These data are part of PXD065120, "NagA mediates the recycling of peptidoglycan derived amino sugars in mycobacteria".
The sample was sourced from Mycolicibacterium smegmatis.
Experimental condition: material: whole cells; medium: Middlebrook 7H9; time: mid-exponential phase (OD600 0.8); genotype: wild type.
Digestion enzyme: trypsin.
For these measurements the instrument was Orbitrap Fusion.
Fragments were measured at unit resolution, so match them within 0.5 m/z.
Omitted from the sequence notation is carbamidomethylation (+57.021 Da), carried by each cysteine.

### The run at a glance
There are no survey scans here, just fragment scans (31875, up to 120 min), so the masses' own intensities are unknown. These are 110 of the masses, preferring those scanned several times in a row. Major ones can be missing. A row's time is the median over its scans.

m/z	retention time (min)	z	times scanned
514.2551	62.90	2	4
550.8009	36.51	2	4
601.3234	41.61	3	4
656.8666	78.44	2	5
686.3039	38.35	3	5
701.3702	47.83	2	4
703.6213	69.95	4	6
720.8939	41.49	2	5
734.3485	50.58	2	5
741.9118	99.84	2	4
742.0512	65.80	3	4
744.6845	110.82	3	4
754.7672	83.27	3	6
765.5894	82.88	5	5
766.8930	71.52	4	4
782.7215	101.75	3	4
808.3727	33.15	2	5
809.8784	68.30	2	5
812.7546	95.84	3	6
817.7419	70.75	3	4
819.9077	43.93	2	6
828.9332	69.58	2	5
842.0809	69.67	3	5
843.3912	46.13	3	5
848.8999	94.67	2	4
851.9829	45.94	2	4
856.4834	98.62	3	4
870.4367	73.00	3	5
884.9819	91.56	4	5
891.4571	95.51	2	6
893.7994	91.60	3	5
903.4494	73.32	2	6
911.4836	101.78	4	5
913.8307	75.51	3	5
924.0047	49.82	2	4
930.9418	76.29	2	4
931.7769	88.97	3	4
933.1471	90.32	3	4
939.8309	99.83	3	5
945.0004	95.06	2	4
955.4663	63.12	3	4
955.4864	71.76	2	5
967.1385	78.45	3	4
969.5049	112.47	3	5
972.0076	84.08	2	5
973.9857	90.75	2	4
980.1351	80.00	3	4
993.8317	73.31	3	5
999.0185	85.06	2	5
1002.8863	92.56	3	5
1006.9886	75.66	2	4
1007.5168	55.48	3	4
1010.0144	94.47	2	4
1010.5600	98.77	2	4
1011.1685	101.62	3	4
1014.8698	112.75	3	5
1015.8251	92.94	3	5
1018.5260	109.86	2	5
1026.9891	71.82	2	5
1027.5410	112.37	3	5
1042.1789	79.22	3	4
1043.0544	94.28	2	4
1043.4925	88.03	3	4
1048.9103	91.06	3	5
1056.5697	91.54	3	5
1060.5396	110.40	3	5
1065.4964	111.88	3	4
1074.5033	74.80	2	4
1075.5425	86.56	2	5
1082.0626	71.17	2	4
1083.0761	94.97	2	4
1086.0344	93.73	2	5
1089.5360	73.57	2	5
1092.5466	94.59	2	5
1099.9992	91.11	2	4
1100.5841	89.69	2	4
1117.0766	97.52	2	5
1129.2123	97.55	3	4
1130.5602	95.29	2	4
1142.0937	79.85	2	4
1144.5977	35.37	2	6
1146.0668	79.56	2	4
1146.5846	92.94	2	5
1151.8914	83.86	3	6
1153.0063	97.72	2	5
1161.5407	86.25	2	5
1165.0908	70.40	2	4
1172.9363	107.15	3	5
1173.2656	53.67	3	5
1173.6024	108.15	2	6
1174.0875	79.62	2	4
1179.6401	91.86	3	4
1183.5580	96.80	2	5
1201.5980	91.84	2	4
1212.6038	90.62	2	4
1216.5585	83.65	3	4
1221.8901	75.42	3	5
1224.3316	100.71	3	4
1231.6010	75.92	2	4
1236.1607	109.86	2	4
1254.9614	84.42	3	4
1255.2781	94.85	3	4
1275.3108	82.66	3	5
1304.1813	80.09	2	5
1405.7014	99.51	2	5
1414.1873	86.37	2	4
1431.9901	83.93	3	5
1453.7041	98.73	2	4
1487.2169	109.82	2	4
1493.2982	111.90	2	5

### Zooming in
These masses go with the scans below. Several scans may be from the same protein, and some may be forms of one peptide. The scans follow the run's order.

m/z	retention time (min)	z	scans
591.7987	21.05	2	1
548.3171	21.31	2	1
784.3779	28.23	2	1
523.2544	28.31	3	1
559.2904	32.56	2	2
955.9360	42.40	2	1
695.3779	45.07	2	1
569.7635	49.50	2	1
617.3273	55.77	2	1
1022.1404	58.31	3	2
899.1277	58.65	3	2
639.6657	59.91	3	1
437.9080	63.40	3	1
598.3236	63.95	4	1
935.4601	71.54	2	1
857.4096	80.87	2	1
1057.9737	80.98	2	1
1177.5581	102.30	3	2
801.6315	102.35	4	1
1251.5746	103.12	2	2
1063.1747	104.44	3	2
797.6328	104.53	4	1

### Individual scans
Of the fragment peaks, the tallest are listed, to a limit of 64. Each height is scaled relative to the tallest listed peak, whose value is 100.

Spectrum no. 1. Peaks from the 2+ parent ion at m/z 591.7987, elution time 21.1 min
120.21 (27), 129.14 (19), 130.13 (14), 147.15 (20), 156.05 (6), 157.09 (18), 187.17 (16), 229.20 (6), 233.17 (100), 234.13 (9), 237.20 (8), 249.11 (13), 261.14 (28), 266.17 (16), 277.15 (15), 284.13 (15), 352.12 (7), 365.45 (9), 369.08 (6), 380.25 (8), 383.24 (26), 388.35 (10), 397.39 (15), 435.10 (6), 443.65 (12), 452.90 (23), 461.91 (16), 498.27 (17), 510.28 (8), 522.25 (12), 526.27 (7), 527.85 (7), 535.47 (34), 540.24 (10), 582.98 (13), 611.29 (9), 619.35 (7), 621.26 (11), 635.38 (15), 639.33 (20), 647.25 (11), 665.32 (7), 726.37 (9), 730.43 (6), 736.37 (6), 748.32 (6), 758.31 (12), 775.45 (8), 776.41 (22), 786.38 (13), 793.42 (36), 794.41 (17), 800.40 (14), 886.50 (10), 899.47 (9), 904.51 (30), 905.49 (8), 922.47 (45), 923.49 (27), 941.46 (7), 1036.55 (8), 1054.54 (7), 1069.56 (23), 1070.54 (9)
Candidate peptides:
  IFEGTHDVHK	0.99
Fragment ions: imm. F = 120.21 | y_1-18 = 129.14 | y_1 = 147.15 | a_2 = 233.17 | b_2 = 261.14 | y_2-18 = 266.17 | y_2 = 284.13 | y_3 = 383.24 | y_7^2 = 397.39 | y_8^2 = 461.91 | y_4 = 498.27 | y_9-18^2 = 526.27 | y_9^2 = 535.47 | parent-18^2 = 582.98 | y_5 = 635.38 | y_6 = 736.37 | y_7-18 = 775.45 | y_7-17 = 776.41 | y_7 = 793.42 | y_7 isotope = 794.41 | b_7 = 800.40 | b_8 = 899.47 | y_8 = 922.47 | y_8 isotope = 923.49 | b_9 = 1036.55 | y_9 = 1069.56 | y_9 isotope = 1070.54

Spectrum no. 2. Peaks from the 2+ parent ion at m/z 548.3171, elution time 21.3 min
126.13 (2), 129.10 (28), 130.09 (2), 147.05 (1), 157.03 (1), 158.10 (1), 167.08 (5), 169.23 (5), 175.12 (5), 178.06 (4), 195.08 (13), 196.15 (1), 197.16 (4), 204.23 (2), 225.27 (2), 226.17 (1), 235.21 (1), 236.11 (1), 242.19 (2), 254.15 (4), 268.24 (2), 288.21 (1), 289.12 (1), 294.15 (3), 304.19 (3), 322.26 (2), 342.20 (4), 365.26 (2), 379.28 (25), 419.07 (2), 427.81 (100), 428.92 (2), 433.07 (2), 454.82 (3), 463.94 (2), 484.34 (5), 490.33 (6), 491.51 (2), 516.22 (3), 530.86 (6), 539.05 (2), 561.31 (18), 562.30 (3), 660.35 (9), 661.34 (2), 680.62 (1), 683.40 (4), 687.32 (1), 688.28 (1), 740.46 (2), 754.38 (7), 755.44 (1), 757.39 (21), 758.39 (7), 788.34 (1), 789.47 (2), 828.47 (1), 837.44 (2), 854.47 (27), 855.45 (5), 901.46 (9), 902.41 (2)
Candidate peptides:
  IKPPVAGGSNR	0.98
Fragment ions: y_1 = 175.12 | b_2 = 242.19 | y_8^2 = 379.28 | y_9^2 = 427.81 | y_5 = 490.33 | y_5 isotope = 491.51 | y_6 = 561.31 | y_6 isotope = 562.30 | y_7 = 660.35 | y_7 isotope = 661.34 | y_8 = 757.39 | y_8 isotope = 758.39 | b_9-18 = 789.47 | y_9 = 854.47 | y_9 isotope = 855.45

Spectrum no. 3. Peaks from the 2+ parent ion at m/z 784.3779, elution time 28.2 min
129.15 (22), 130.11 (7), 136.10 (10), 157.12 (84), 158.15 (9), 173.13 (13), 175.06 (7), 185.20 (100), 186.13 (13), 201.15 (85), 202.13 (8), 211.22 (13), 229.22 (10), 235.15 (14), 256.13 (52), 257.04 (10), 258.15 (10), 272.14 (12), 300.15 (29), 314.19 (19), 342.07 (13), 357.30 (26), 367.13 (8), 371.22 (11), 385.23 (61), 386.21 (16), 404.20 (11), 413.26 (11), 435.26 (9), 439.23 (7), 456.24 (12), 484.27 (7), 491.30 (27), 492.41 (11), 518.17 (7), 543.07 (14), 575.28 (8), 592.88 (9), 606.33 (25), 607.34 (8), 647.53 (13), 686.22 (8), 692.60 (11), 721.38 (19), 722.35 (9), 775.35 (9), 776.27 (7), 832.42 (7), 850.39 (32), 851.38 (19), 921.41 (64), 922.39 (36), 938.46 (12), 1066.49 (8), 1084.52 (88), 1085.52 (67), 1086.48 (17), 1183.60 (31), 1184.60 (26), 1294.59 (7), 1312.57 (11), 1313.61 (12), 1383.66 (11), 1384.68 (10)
Candidate peptides:
  ALAEVYAEDDSKEK	0.99
Fragment ions: y_1-18 = 129.15 | imm. Y = 136.10 | a_2 = 157.12 | b_2 = 185.20 | b_3 = 256.13 | a_4 = 357.30 | b_4-18 = 367.13 | b_4 = 385.23 | y_3 = 404.20 | a_5 = 456.24 | b_5 = 484.27 | y_4 = 491.30 | y_4 isotope = 492.41 | y_5 = 606.33 | y_5 isotope = 607.34 | y_12^2 = 692.60 | y_6 = 721.38 | y_6 isotope = 722.35 | parent-18^2 = 775.35 | y_7-18 = 832.42 | y_7 = 850.39 | y_7 isotope = 851.38 | y_8 = 921.41 | y_8 isotope = 922.39 | y_9-18 = 1066.49 | y_9 = 1084.52 | y_9 isotope = 1085.52 | y_10 = 1183.60 | y_10 isotope = 1184.60 | y_11-18 = 1294.59 | y_11 = 1312.57 | y_12 = 1383.66 | y_12 isotope = 1384.68

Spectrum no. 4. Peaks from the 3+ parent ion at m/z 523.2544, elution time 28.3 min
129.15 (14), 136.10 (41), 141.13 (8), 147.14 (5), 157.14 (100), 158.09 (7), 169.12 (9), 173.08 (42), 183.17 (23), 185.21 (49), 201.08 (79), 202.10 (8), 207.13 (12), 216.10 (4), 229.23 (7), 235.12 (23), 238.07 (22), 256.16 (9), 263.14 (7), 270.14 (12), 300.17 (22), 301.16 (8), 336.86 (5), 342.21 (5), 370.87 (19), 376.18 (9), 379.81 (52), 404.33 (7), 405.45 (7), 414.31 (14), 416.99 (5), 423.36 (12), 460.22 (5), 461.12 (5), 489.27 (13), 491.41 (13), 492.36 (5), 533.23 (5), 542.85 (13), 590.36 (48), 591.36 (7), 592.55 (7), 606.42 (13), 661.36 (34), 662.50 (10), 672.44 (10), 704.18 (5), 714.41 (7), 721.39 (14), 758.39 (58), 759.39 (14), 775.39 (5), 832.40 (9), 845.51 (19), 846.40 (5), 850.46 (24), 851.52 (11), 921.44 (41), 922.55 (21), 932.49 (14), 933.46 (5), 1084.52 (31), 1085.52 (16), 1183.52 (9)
The same neutral mass as scan 3, at another charge and at about the same time. Shared peaks include that scan's y_3, y_4, y_5, y_6, y_7, y_8, y_9 and y_10.
Candidate peptides:
  ALAEVYAEDDSKEK	0.99
Fragment ions: y_1-18 = 129.15 | imm. Y = 136.10 | y_1 = 147.14 | a_2 = 157.14 | b_2 = 185.21 | b_3 = 256.16 | y_3 = 404.33 | y_4 = 491.41 | y_4 isotope = 492.36 | y_9^2 = 542.85 | y_5 = 606.42 | y_6 = 721.39 | y_7-18 = 832.40 | y_7 = 850.46 | y_7 isotope = 851.52 | y_8 = 921.44 | y_8 isotope = 922.55 | y_9 = 1084.52 | y_9 isotope = 1085.52 | y_10 = 1183.52

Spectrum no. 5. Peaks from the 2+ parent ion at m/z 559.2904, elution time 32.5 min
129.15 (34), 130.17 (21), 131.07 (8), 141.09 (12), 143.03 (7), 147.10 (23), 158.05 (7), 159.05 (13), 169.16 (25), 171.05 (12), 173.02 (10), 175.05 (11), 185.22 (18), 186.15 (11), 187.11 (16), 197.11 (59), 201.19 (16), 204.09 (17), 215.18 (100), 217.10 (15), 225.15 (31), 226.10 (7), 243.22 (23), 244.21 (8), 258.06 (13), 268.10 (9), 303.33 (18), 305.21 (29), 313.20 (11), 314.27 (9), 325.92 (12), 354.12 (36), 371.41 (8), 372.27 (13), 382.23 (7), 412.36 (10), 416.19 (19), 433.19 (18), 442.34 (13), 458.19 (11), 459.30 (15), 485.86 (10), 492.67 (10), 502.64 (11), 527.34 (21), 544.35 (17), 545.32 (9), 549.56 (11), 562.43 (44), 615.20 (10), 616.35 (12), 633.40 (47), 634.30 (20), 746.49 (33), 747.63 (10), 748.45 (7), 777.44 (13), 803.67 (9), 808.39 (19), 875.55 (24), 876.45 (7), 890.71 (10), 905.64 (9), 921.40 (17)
Candidate peptides:
  ELELAEQTGK	0.99
Fragment ions: y_1-18 = 129.15 | y_1 = 147.10 | y_2 = 204.09 | a_2 = 215.18 | b_2-18 = 225.15 | b_2 = 243.22 | y_3 = 305.21 | b_3 = 372.27 | y_4 = 433.19 | y_5-18 = 544.35 | y_5 = 562.43 | y_6-17 = 616.35 | y_6 = 633.40 | y_6 isotope = 634.30 | y_7 = 746.49 | y_7 isotope = 747.63 | y_8 = 875.55 | y_8 isotope = 876.45

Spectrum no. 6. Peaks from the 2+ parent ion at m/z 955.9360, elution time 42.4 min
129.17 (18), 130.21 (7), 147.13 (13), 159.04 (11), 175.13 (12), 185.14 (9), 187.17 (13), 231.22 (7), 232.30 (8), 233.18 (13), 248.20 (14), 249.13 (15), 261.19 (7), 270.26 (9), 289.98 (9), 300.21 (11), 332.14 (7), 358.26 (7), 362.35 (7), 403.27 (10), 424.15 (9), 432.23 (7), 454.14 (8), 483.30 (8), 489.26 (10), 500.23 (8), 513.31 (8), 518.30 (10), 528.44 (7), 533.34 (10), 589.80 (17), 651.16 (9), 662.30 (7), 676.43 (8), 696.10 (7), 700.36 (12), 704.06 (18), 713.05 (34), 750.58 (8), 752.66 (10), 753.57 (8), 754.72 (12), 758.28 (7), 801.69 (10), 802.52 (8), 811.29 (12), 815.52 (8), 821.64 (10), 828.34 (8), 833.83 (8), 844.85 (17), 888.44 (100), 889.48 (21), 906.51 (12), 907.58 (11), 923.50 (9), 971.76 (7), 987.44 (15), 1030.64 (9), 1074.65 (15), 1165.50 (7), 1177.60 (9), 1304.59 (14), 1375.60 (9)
Candidate peptides:
  SVTM[Oxidation]TADDSVPEETSIGR	0.99
Fragment ions: a_2 = 159.04 | y_1 = 175.13 | b_2 = 187.17 | y_2 = 232.30 | b_3-18 = 270.26 | y_4 = 432.23 | b_5-18 = 518.30 | y_5 = 533.34 | y_6 = 662.30 | y_8 = 888.44 | y_8 isotope = 889.48 | y_9 = 987.44 | y_10 = 1074.65 | y_12 = 1304.59 | y_13 = 1375.60

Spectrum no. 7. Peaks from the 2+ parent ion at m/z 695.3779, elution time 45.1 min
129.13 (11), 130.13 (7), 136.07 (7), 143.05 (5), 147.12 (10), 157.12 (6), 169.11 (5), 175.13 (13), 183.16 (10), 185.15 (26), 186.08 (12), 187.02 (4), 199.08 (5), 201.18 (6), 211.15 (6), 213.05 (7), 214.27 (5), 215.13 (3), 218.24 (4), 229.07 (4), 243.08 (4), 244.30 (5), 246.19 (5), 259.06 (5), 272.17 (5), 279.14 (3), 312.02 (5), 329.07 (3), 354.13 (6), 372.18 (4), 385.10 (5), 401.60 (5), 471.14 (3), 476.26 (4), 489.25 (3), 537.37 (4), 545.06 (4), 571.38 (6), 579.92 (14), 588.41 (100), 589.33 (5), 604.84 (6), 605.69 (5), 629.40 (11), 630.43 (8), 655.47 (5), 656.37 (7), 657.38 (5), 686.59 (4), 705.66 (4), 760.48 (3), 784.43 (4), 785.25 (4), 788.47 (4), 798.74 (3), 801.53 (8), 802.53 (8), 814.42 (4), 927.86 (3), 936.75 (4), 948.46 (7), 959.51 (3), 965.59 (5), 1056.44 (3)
Candidate peptides:
  VDPIYEQITRR	0.99
Fragment ions: imm. Y = 136.07 | y_1 = 175.13 | b_5 or y_9^2 = 588.41 | y_5-18 = 655.47 | y_6-18 = 784.43 | y_7 = 965.59

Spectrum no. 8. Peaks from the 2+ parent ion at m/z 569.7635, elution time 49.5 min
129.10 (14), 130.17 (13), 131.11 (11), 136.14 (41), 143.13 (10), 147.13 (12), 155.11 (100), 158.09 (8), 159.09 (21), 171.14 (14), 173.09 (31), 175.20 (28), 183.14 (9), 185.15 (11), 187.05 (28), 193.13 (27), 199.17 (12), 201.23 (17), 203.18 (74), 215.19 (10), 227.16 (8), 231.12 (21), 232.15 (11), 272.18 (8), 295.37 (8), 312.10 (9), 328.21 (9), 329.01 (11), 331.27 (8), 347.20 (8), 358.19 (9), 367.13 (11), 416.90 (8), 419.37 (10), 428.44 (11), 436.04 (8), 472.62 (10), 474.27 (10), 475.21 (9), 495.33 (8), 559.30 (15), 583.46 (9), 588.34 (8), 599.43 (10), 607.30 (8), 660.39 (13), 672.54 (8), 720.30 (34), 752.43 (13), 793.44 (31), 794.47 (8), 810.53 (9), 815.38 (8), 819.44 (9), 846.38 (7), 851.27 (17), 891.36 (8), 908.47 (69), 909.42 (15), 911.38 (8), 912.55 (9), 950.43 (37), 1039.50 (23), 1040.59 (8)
Candidate peptides:
  VMDADRFDVA	0.99
Fragment ions: y_2-18 = 171.14 | a_2 = 203.18 | b_2 = 231.12 | y_5-18^2 = 295.37 | b_3-18 = 328.21 | y_5 = 607.30 | a_6 = 660.39 | y_7 = 793.44 | y_7 isotope = 794.47 | y_8 = 908.47 | y_8 isotope = 909.42 | b_8 = 950.43 | y_9 = 1039.50 | y_9 isotope = 1040.59

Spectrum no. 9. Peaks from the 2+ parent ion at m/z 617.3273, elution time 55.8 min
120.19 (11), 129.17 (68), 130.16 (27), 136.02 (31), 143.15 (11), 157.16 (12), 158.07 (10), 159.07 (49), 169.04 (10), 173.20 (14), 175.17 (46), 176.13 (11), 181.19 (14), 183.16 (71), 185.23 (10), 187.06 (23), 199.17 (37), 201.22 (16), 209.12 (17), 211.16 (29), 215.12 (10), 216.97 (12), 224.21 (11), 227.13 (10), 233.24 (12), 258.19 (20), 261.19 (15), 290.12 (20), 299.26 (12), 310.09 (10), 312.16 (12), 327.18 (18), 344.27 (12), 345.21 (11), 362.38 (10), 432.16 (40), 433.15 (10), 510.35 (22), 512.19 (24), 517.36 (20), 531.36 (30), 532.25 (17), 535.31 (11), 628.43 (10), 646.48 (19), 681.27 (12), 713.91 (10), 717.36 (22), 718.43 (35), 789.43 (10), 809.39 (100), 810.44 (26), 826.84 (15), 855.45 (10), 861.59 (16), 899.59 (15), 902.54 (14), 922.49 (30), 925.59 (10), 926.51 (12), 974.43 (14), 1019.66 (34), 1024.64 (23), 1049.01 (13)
Candidate peptides:
  VDPIYEQITR	0.99
Fragment ions: imm. Y = 136.02 | y_1-18 = 157.16 | y_1 = 175.17 | a_2 = 187.06 | b_2 = 215.12 | y_2-18 = 258.19 | b_3 = 312.16 | y_8^2 = 510.35 | y_4 = 517.36 | y_5-18 = 628.43 | y_5 = 646.48 | b_6 = 717.36 | y_6 = 809.39 | y_6 isotope = 810.44 | y_7 = 922.49 | y_8 = 1019.66

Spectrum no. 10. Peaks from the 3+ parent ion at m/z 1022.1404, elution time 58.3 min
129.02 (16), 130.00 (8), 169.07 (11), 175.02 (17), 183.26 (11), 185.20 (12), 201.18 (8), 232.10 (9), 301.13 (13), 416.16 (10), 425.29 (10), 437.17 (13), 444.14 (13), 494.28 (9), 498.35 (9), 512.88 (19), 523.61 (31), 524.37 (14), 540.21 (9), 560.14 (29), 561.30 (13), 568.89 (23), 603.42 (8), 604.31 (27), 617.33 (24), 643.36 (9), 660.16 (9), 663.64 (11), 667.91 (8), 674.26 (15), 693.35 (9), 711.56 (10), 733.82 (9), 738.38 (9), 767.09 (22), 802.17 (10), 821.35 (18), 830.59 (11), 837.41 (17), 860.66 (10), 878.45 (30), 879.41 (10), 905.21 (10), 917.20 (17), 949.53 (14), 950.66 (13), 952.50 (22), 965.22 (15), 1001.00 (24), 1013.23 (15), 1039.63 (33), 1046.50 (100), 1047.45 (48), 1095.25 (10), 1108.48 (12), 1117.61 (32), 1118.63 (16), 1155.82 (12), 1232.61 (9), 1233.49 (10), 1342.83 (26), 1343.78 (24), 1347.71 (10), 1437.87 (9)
Candidate peptides:
  PEDRPIEDSPPIGEAQTDAPAGGCPAGFGR	0.99
Fragment ions: y_1 = 175.02 | y_2 = 232.10 | b_4 = 498.35 | y_11^2 = 523.61 | b_10^2 = 568.89 | y_6 = 604.31 | y_16^2 or b_14^2 = 767.09 | y_8 = 821.35 | b_7 = 837.41 | y_9 = 878.45 | y_9 isotope = 879.41 | b_17^2 = 917.20 | y_10 = 949.53 | b_8 = 952.50 | y_20^2 = 965.22 | b_19-18^2 = 1001.00 | b_9 = 1039.63 | y_11 = 1046.50 | y_11 isotope = 1047.45 | y_12 = 1117.61 | y_12 isotope = 1118.63 | y_13 = 1232.61 | b_11 = 1233.49

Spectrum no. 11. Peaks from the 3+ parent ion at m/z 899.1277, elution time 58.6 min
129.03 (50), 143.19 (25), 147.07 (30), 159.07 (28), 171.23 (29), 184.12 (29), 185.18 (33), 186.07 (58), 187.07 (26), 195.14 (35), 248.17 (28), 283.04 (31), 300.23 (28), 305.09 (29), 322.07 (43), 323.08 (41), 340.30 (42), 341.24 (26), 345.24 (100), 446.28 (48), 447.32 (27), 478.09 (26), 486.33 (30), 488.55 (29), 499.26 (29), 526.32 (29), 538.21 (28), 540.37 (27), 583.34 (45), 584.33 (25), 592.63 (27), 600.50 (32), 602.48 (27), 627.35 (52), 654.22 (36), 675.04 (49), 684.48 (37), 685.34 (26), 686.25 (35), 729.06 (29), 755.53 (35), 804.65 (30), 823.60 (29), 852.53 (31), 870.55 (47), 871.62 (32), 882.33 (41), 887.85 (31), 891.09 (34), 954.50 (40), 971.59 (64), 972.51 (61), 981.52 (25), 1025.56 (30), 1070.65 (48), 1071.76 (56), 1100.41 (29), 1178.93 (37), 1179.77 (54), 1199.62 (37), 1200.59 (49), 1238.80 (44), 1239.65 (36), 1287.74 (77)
Candidate peptides:
  NPQGTGVGKDAITSGLEVTWTHTPTK	0.99
Fragment ions: y_1 = 147.07 | imm. W = 159.07 | a_2 = 184.12 | y_2 = 248.17 | b_3 = 340.30 | y_3 = 345.24 | y_4 = 446.28 | b_10^2 = 478.09 | y_13^3 or y_8^2 = 486.33 | b_6-17 = 538.21 | y_5 = 583.34 | y_10^2 = 600.50 | b_7 = 654.22 | y_6 = 684.48 | y_13^2 = 729.06 | y_7 = 870.55 | b_10 = 954.50 | y_8 = 971.59 | b_11 = 1025.56 | y_9 = 1070.65 | y_23^2 = 1178.93 | y_10 = 1199.62

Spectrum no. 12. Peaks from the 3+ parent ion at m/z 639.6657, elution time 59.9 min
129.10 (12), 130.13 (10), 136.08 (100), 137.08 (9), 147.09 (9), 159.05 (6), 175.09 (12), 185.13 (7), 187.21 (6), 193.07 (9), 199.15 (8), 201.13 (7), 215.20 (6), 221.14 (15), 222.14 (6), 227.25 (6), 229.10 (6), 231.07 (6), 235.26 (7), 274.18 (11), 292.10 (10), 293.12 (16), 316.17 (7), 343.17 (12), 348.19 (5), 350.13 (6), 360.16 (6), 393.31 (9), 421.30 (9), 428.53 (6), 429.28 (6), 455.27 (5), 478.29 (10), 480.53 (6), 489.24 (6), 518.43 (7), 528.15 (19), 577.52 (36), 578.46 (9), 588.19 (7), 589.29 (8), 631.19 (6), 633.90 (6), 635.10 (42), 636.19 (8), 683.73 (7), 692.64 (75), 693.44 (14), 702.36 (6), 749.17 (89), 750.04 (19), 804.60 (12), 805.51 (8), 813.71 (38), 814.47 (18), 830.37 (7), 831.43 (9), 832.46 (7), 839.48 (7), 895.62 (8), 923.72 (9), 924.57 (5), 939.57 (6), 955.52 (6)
Candidate peptides:
  AGYEIDDVVVNAATRPAR	0.99
Fragment ions: b_2 = 129.10 | imm. Y = 136.08 | y_1 = 175.09 | y_2-17 = 229.10 | b_3-18 = 274.18 | b_3 = 292.10 | y_3 = 343.17 | y_9^2 = 478.29 | y_10^2 = 528.15 | y_11^2 = 577.52 | b_6-18 = 631.19 | y_12^2 = 635.10 | y_13^2 = 692.64 | y_14^2 = 749.17 | y_15-18^2 = 804.60 | y_15^2 = 813.71 | y_8-17 = 839.48 | y_17^2 = 923.72 | y_9 = 955.52

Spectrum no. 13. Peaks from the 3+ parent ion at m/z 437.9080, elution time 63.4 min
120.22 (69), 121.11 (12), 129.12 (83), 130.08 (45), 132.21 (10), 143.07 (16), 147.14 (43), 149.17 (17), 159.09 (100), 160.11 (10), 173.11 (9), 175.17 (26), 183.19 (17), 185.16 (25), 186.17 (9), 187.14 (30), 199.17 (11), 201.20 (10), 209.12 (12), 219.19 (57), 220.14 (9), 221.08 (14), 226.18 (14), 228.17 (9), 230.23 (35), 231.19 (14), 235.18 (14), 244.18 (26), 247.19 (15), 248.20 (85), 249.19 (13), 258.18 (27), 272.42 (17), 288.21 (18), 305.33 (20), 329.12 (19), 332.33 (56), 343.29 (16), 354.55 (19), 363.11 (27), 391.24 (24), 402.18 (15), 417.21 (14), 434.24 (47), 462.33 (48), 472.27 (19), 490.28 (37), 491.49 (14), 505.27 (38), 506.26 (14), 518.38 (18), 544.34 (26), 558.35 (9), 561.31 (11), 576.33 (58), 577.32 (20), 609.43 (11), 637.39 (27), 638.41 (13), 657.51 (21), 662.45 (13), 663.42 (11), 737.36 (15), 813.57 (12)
Candidate peptides:
  FVKDFVAAWTK	0.99
Fragment ions: imm. F = 120.22 | y_1-18 = 129.12 | y_1 = 147.14 | imm. W = 159.09 | a_2 = 219.19 | b_2 = 247.19 | y_2 = 248.20 | y_3-17 = 417.21 | y_3 = 434.24 | b_4-18 = 472.27 | b_4 = 490.28 | y_4 = 505.27 | y_4 isotope = 506.26 | y_5 = 576.33 | y_5 isotope = 577.32 | b_5 = 637.39 | b_5 isotope = 638.41

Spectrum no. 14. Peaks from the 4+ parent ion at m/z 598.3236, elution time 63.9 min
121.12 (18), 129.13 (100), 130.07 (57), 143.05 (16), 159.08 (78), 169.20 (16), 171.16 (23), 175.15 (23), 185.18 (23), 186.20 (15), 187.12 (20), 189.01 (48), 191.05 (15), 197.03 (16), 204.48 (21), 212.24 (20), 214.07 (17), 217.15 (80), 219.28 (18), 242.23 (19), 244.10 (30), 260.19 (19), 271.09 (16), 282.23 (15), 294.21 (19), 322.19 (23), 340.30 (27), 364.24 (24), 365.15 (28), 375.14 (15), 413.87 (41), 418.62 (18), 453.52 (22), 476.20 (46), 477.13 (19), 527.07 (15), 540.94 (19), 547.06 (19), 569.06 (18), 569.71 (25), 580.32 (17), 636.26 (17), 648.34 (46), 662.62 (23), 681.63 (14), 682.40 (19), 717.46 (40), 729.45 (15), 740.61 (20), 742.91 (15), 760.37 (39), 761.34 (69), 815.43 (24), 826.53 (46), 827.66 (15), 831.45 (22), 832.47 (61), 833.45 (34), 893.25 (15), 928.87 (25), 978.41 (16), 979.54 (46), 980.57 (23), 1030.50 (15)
Candidate peptides:
  IKPPVAGGSNRDWWPNQLNLK	0.90
Fragment ions: y_1-18 = 129.13 | imm. W = 159.08 | b_2 = 242.23 | y_2 = 260.19 | b_3-17 = 322.19 | y_7^2 = 413.87 | y_19^3 = 717.46 | y_6 = 729.45 | y_7 = 826.53 | y_7 isotope = 827.66 | b_15^2 = 831.45 | y_15^2 = 893.25 | y_16^2 = 928.87 | y_17^2 = 978.41

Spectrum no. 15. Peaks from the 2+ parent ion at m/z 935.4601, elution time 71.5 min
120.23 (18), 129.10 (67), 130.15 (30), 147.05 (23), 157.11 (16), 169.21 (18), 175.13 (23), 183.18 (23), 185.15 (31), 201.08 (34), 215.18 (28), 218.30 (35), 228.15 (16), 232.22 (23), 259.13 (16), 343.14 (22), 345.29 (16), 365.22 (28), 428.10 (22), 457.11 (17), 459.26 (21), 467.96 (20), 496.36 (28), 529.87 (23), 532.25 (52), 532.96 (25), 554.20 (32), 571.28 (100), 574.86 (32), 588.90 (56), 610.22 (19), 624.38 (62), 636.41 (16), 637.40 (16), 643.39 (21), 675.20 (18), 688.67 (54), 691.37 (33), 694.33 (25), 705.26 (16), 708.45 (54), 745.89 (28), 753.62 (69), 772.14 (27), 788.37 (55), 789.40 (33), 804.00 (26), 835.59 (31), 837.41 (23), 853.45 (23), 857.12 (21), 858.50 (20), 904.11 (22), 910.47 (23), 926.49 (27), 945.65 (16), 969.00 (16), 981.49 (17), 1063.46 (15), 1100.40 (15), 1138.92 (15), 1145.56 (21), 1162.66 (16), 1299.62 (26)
Candidate peptides:
  RWLDHPEELAEEFAK	0.99
Fragment ions: imm. F = 120.23 | a_1 = 129.10 | y_1 = 147.05 | y_2-17 = 201.08 | y_2 = 218.30 | b_2 = 343.14 | y_3 = 365.22 | b_8^2 = 532.25 | b_4-17 = 554.20 | b_4 = 571.28 | b_9^2 = 588.90 | b_10^2 = 624.38 | b_5-17 = 691.37 | y_6 = 694.33 | b_5 = 708.45 | b_12^2 = 753.62 | b_6-17 = 788.37 | b_6-17 isotope = 789.40 | parent-18^2 = 926.49 | b_8 = 1063.46 | y_10-17 = 1145.56 | y_10 = 1162.66 | y_11 = 1299.62

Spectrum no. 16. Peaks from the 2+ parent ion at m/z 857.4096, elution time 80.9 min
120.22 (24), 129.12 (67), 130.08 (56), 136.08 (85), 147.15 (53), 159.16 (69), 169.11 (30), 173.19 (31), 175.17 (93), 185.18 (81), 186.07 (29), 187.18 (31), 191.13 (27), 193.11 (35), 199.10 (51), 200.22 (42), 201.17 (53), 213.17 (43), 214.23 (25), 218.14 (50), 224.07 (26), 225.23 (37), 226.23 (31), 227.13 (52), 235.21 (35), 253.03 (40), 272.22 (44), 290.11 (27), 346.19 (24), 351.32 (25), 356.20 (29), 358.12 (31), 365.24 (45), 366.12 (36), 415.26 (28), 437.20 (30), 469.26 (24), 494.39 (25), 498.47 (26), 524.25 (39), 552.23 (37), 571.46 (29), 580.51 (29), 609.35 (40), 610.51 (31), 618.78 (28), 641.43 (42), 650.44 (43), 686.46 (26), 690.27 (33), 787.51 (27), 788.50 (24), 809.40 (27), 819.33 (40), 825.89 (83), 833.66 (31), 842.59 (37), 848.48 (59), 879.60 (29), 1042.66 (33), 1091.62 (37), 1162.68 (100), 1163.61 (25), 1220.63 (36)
Compared with scan 15, the neutral mass is about 156.10 Da lighter. Recurring here: that scan's y_1, y_2, y_3 and y_10. Moved by the same mass: that scan's b_4 to 415.26 (b_3 here), b_5 to 552.23 (b_4 here).
Candidate peptides:
  WLDHPEELAEEFAK	0.99
Fragment ions: imm. F = 120.22 | y_1-18 = 129.12 | y_1 = 147.15 | y_2 = 218.14 | a_2 = 272.22 | y_3 = 365.24 | b_3 = 415.26 | y_4 = 494.39 | b_4 = 552.23 | y_11^2 = 650.44 | parent-18^2 = 848.48 | b_9 = 1091.62 | y_10 = 1162.68 | y_10 isotope = 1163.61 | b_10 = 1220.63

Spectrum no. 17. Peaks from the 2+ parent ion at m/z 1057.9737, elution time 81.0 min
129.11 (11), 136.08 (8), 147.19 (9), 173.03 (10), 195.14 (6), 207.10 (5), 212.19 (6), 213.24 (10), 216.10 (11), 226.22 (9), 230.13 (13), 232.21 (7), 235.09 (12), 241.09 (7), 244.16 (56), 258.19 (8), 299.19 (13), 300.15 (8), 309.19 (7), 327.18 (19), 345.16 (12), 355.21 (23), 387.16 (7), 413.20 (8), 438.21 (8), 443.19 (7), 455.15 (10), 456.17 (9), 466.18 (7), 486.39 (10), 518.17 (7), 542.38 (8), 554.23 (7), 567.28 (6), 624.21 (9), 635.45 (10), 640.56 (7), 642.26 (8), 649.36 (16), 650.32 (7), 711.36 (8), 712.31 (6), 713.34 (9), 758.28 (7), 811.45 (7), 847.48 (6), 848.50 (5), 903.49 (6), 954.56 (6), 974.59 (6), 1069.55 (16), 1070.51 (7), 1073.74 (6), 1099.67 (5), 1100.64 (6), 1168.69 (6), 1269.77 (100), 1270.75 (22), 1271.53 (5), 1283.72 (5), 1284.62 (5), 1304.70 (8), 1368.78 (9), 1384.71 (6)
Candidate peptides:
  GDATQEETDVDSFAYLEPK	0.99
Fragment ions: y_1-18 = 129.11 | imm. Y = 136.08 | y_1 = 147.19 | b_2 = 173.03 | a_3 = 216.10 | y_2-18 = 226.22 | y_2 or b_3 = 244.16 | b_4-18 = 327.18 | b_4 = 345.16 | y_3-18 = 355.21 | b_5-18 = 455.15 | y_4 = 486.39 | y_11^2 = 642.26 | y_5 = 649.36 | y_5 isotope = 650.32 | b_7-18 = 713.34 | y_8 = 954.56 | y_9 = 1069.55 | y_9 isotope = 1070.51 | y_10 = 1168.69 | y_11 = 1283.72 | y_11 isotope = 1284.62 | y_12 = 1384.71

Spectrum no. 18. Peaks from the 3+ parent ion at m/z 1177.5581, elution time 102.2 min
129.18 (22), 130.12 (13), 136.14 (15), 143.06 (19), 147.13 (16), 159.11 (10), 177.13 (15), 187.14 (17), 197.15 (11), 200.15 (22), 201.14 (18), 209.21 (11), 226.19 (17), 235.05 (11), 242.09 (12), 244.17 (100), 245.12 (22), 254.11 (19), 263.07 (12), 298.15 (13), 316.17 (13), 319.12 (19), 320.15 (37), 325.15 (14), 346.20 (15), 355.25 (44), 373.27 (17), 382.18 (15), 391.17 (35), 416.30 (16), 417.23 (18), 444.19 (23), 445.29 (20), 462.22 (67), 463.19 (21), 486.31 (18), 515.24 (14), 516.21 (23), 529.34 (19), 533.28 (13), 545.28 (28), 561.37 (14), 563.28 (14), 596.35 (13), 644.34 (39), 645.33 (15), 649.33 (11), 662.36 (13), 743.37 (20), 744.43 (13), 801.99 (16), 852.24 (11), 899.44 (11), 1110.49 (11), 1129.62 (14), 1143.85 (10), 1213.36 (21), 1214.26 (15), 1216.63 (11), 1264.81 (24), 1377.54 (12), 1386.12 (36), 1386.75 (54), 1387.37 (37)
Against scan 17, this peptide measures about 1415.72 Da heavier. The peaks in common include that scan's y_1, y_4 and y_5.
Candidate peptides:
  AAGFDVTVPFTPGRGDATQEETDVDSFAYLEPK	0.90
Fragment ions: y_1-18 = 129.18 | imm. Y = 136.14 | b_2 = 143.06 | y_1 = 147.13 | y_3^2 = 187.14 | b_3 = 200.15 | y_2-18 = 226.19 | y_2 = 244.17 | y_3-18 = 355.25 | y_3 = 373.27 | b_5-18 = 444.19 | b_5 = 462.22 | b_5 isotope = 463.19 | y_4 = 486.31 | a_6 = 533.28 | b_6 = 561.37 | b_7-18 = 644.34 | b_7-18 isotope = 645.33 | y_5 = 649.33 | b_7 = 662.36 | b_8-18 = 743.37 | y_22^2 = 1213.36 | y_25^2 = 1386.12

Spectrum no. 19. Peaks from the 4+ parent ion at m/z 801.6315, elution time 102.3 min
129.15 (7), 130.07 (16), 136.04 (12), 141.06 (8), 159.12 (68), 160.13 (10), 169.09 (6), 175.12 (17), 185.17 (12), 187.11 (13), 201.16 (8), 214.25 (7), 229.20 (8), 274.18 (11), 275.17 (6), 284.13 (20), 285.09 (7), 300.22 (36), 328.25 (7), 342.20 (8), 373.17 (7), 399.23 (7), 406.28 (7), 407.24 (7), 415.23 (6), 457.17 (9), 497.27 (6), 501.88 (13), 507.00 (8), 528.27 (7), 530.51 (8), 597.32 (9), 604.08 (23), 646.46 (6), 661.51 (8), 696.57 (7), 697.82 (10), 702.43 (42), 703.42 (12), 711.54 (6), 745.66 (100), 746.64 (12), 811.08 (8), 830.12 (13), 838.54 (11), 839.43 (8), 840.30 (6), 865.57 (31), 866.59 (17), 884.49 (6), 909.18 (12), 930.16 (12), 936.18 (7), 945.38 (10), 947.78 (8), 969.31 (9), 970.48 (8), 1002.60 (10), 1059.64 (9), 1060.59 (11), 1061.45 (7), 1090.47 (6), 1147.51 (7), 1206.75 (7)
Candidate peptides:
  ADIVEVM[Oxidation]HTSQDWWPADFGHYGPLFIR	0.99
Fragment ions: imm. Y = 136.04 | imm. W = 159.12 | b_2-18 = 169.09 | y_1 = 175.12 | b_2 = 187.11 | b_3 = 300.22 | b_4 = 399.23 | y_8^2 = 501.88 | b_9^2 = 507.00 | b_5 = 528.27 | y_10^2 = 604.08 | y_11^2 = 661.51 | y_6 = 702.43 | y_6 isotope = 703.42 | y_13^2 = 745.66 | y_14^2 = 838.54 | y_7 = 865.57 | y_7 isotope = 866.59 | y_8 = 1002.60 | y_9 = 1059.64

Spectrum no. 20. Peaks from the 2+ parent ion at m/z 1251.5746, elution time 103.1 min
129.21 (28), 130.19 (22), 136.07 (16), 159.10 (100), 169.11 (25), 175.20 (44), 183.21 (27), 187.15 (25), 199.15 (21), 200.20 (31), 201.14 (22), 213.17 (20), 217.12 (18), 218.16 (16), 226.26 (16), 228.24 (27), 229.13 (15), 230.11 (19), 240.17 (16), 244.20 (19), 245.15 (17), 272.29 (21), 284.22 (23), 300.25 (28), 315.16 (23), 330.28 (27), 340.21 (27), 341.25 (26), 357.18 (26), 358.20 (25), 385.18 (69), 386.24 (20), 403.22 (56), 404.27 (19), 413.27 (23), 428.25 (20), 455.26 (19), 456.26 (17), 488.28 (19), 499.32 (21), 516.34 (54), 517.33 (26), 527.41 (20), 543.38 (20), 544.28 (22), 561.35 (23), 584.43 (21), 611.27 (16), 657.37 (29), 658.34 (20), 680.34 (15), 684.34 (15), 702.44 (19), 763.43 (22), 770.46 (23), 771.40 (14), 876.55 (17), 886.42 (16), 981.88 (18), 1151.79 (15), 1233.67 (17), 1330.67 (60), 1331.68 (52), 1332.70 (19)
Candidate peptides:
  DTWLWQDNIPAGNDLSDDEVAK	0.90
Fragment ions: y_1-18 = 129.21 | imm. W = 159.10 | b_2-18 = 199.15 | y_2-18 = 200.20 | b_2 = 217.12 | y_3-17 = 300.25 | b_3-18 = 385.18 | b_3-18 isotope = 386.24 | b_3 = 403.22 | b_3 isotope = 404.27 | y_4-18 = 428.25 | a_4 = 488.28 | b_4 = 516.34 | y_5-18 = 543.38 | y_5-17 = 544.28 | y_5 = 561.35 | b_5-18 = 684.34 | b_5 = 702.44 | y_7 = 763.43 | y_8 = 876.55 | y_12 = 1233.67 | y_13 = 1330.67 | y_13 isotope = 1331.68

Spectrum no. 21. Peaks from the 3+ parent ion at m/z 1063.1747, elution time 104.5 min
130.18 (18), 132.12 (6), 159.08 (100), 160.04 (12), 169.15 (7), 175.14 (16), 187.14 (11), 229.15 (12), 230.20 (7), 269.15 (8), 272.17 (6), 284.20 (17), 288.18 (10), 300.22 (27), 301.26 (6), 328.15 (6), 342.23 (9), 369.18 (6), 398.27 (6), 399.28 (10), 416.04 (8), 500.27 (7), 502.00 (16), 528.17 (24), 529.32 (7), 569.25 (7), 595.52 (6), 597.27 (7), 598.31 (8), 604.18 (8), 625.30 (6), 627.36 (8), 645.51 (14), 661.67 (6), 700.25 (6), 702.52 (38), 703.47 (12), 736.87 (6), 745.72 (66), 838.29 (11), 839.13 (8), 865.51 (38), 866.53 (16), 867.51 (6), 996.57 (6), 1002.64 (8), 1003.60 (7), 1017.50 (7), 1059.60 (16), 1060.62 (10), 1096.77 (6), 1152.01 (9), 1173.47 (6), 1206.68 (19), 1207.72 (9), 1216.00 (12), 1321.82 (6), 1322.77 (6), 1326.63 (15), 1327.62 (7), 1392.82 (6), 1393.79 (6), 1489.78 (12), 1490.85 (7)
Compared with scan 19, this peptide measures about 15.99 Da lighter. The peaks in common include scan 19's y_6, y_7, y_8, y_8^2, y_9, y_10^2, y_13^2 and y_14^2.
Candidate peptides:
  ADIVEVMHTSQDWWPADFGHYGPLFIR	0.99
Fragment ions: imm. W = 159.08 | b_2-18 = 169.15 | y_1 = 175.14 | b_2 = 187.14 | a_3 = 272.17 | y_2 = 288.18 | b_3 = 300.22 | b_4 = 399.28 | a_5 = 500.27 | y_8^2 = 502.00 | b_5 = 528.17 | b_5 isotope = 529.32 | y_10^2 = 604.18 | b_6 = 627.36 | y_5 = 645.51 | y_6 = 702.52 | y_6 isotope = 703.47 | y_13^2 = 745.72 | y_14^2 = 838.29 | y_7 = 865.51 | y_7 isotope = 866.53 | b_9 = 996.57 | y_8 = 1002.64 | y_9 = 1059.60 | y_9 isotope = 1060.62 | y_18^2 = 1096.77 | y_10 = 1206.68 | y_10 isotope = 1207.72 | y_20^2 = 1216.00 | b_12 = 1326.63 | b_12 isotope = 1327.62 | y_12 = 1392.82 | y_12 isotope = 1393.79 | y_13 = 1489.78 | y_13 isotope = 1490.85

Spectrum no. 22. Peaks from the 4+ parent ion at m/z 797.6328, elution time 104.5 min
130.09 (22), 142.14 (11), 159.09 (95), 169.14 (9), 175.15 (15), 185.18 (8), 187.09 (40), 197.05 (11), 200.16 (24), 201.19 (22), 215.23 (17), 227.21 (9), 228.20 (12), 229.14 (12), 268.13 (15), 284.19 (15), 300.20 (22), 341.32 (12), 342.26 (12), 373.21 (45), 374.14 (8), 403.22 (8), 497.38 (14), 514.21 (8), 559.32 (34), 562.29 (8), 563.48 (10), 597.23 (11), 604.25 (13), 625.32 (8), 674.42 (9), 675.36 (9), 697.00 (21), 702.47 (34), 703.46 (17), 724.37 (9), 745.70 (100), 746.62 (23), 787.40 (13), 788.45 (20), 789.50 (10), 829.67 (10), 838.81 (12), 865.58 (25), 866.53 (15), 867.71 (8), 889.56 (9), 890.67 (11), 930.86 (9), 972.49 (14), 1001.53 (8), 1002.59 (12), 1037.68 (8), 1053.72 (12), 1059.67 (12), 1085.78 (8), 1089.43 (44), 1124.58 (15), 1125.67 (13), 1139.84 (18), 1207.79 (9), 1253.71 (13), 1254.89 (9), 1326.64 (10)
Same neutral mass as scan 21, at another charge and at about the same time. Shared peaks include that scan's b_3, b_12, y_1, y_6, y_7, y_8, y_9 and y_13^2.
Candidate peptides:
  ADIVEVMHTSQDWWPADFGHYGPLFIR	0.99
Fragment ions: imm. W = 159.09 | b_2-18 = 169.14 | y_1 = 175.15 | b_2 = 187.09 | b_3 = 300.20 | y_13^3 = 497.38 | y_14^3 = 559.32 | y_6 = 702.47 | y_6 isotope = 703.46 | y_13^2 = 745.70 | b_21^3 or y_14-18^2 = 829.67 | y_14^2 = 838.81 | y_7 = 865.58 | y_7 isotope = 866.53 | b_15-18^2 = 889.56 | y_25^3 = 1001.53 | y_8 = 1002.59 | y_9 = 1059.67 | b_12 = 1326.64

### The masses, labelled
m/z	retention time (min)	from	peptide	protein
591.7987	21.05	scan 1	IFEGTHDVHK	rmt2
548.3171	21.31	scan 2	IKPPVAGGSNR	katG1
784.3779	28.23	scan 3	ALAEVYAEDDSKEK	katG1
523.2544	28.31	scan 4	ALAEVYAEDDSKEK	katG1
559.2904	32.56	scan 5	ELELAEQTGK	rimP
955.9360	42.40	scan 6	SVTM[Oxidation]TADDSVPEETSIGR	rmt2
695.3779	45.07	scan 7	VDPIYEQITRR	katG1
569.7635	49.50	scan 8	VMDADRFDVA	katG1
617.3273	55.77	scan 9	VDPIYEQITR	katG1
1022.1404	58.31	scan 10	PEDRPIEDSPPIGEAQTDAPAGGCPAGFGR	katG1
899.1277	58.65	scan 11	NPQGTGVGKDAITSGLEVTWTHTPTK	katG1
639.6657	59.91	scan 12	AGYEIDDVVVNAATRPAR	rimP
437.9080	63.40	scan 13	FVKDFVAAWTK	katG1
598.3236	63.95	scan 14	IKPPVAGGSNRDWWPNQLNLK	katG1
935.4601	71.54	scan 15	RWLDHPEELAEEFAK	katG1
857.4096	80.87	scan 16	WLDHPEELAEEFAK	katG1
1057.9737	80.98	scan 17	GDATQEETDVDSFAYLEPK	katG1
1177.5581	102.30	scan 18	AAGFDVTVPFTPGRGDATQEETDVDSFAYLEPK	katG1
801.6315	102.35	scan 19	ADIVEVM[Oxidation]HTSQDWWPADFGHYGPLFIR	katG1
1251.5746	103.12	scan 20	DTWLWQDNIPAGNDLSDDEVAK	katG1
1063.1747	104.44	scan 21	ADIVEVMHTSQDWWPADFGHYGPLFIR	katG1
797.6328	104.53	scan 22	ADIVEVMHTSQDWWPADFGHYGPLFIR	katG1

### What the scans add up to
- Scans 1 and 6: 2 peptides of Rmt2 (rmt2, Q2YHI2). These scans cover residues 70-97 of its 302 residues.
- Scans 2, 3, 4, 7, 8, 9, 10, 11, 13, 14, 15, 16, 17, 18, 19, 20, 21 and 22: 15 peptides of Catalase-peroxidase 1 (katG1, A0R609). These scans cover residues 2-52, 84-110, 309-334, 393-417, 441-462, 556-588 and 705-739 of its 739 residues.
- Scans 5 and 12: 2 peptides of Ribosome maturation factor RimP (rimP, A0QVM3). These scans cover residues 29-46 and 168-177 of its 181 residues.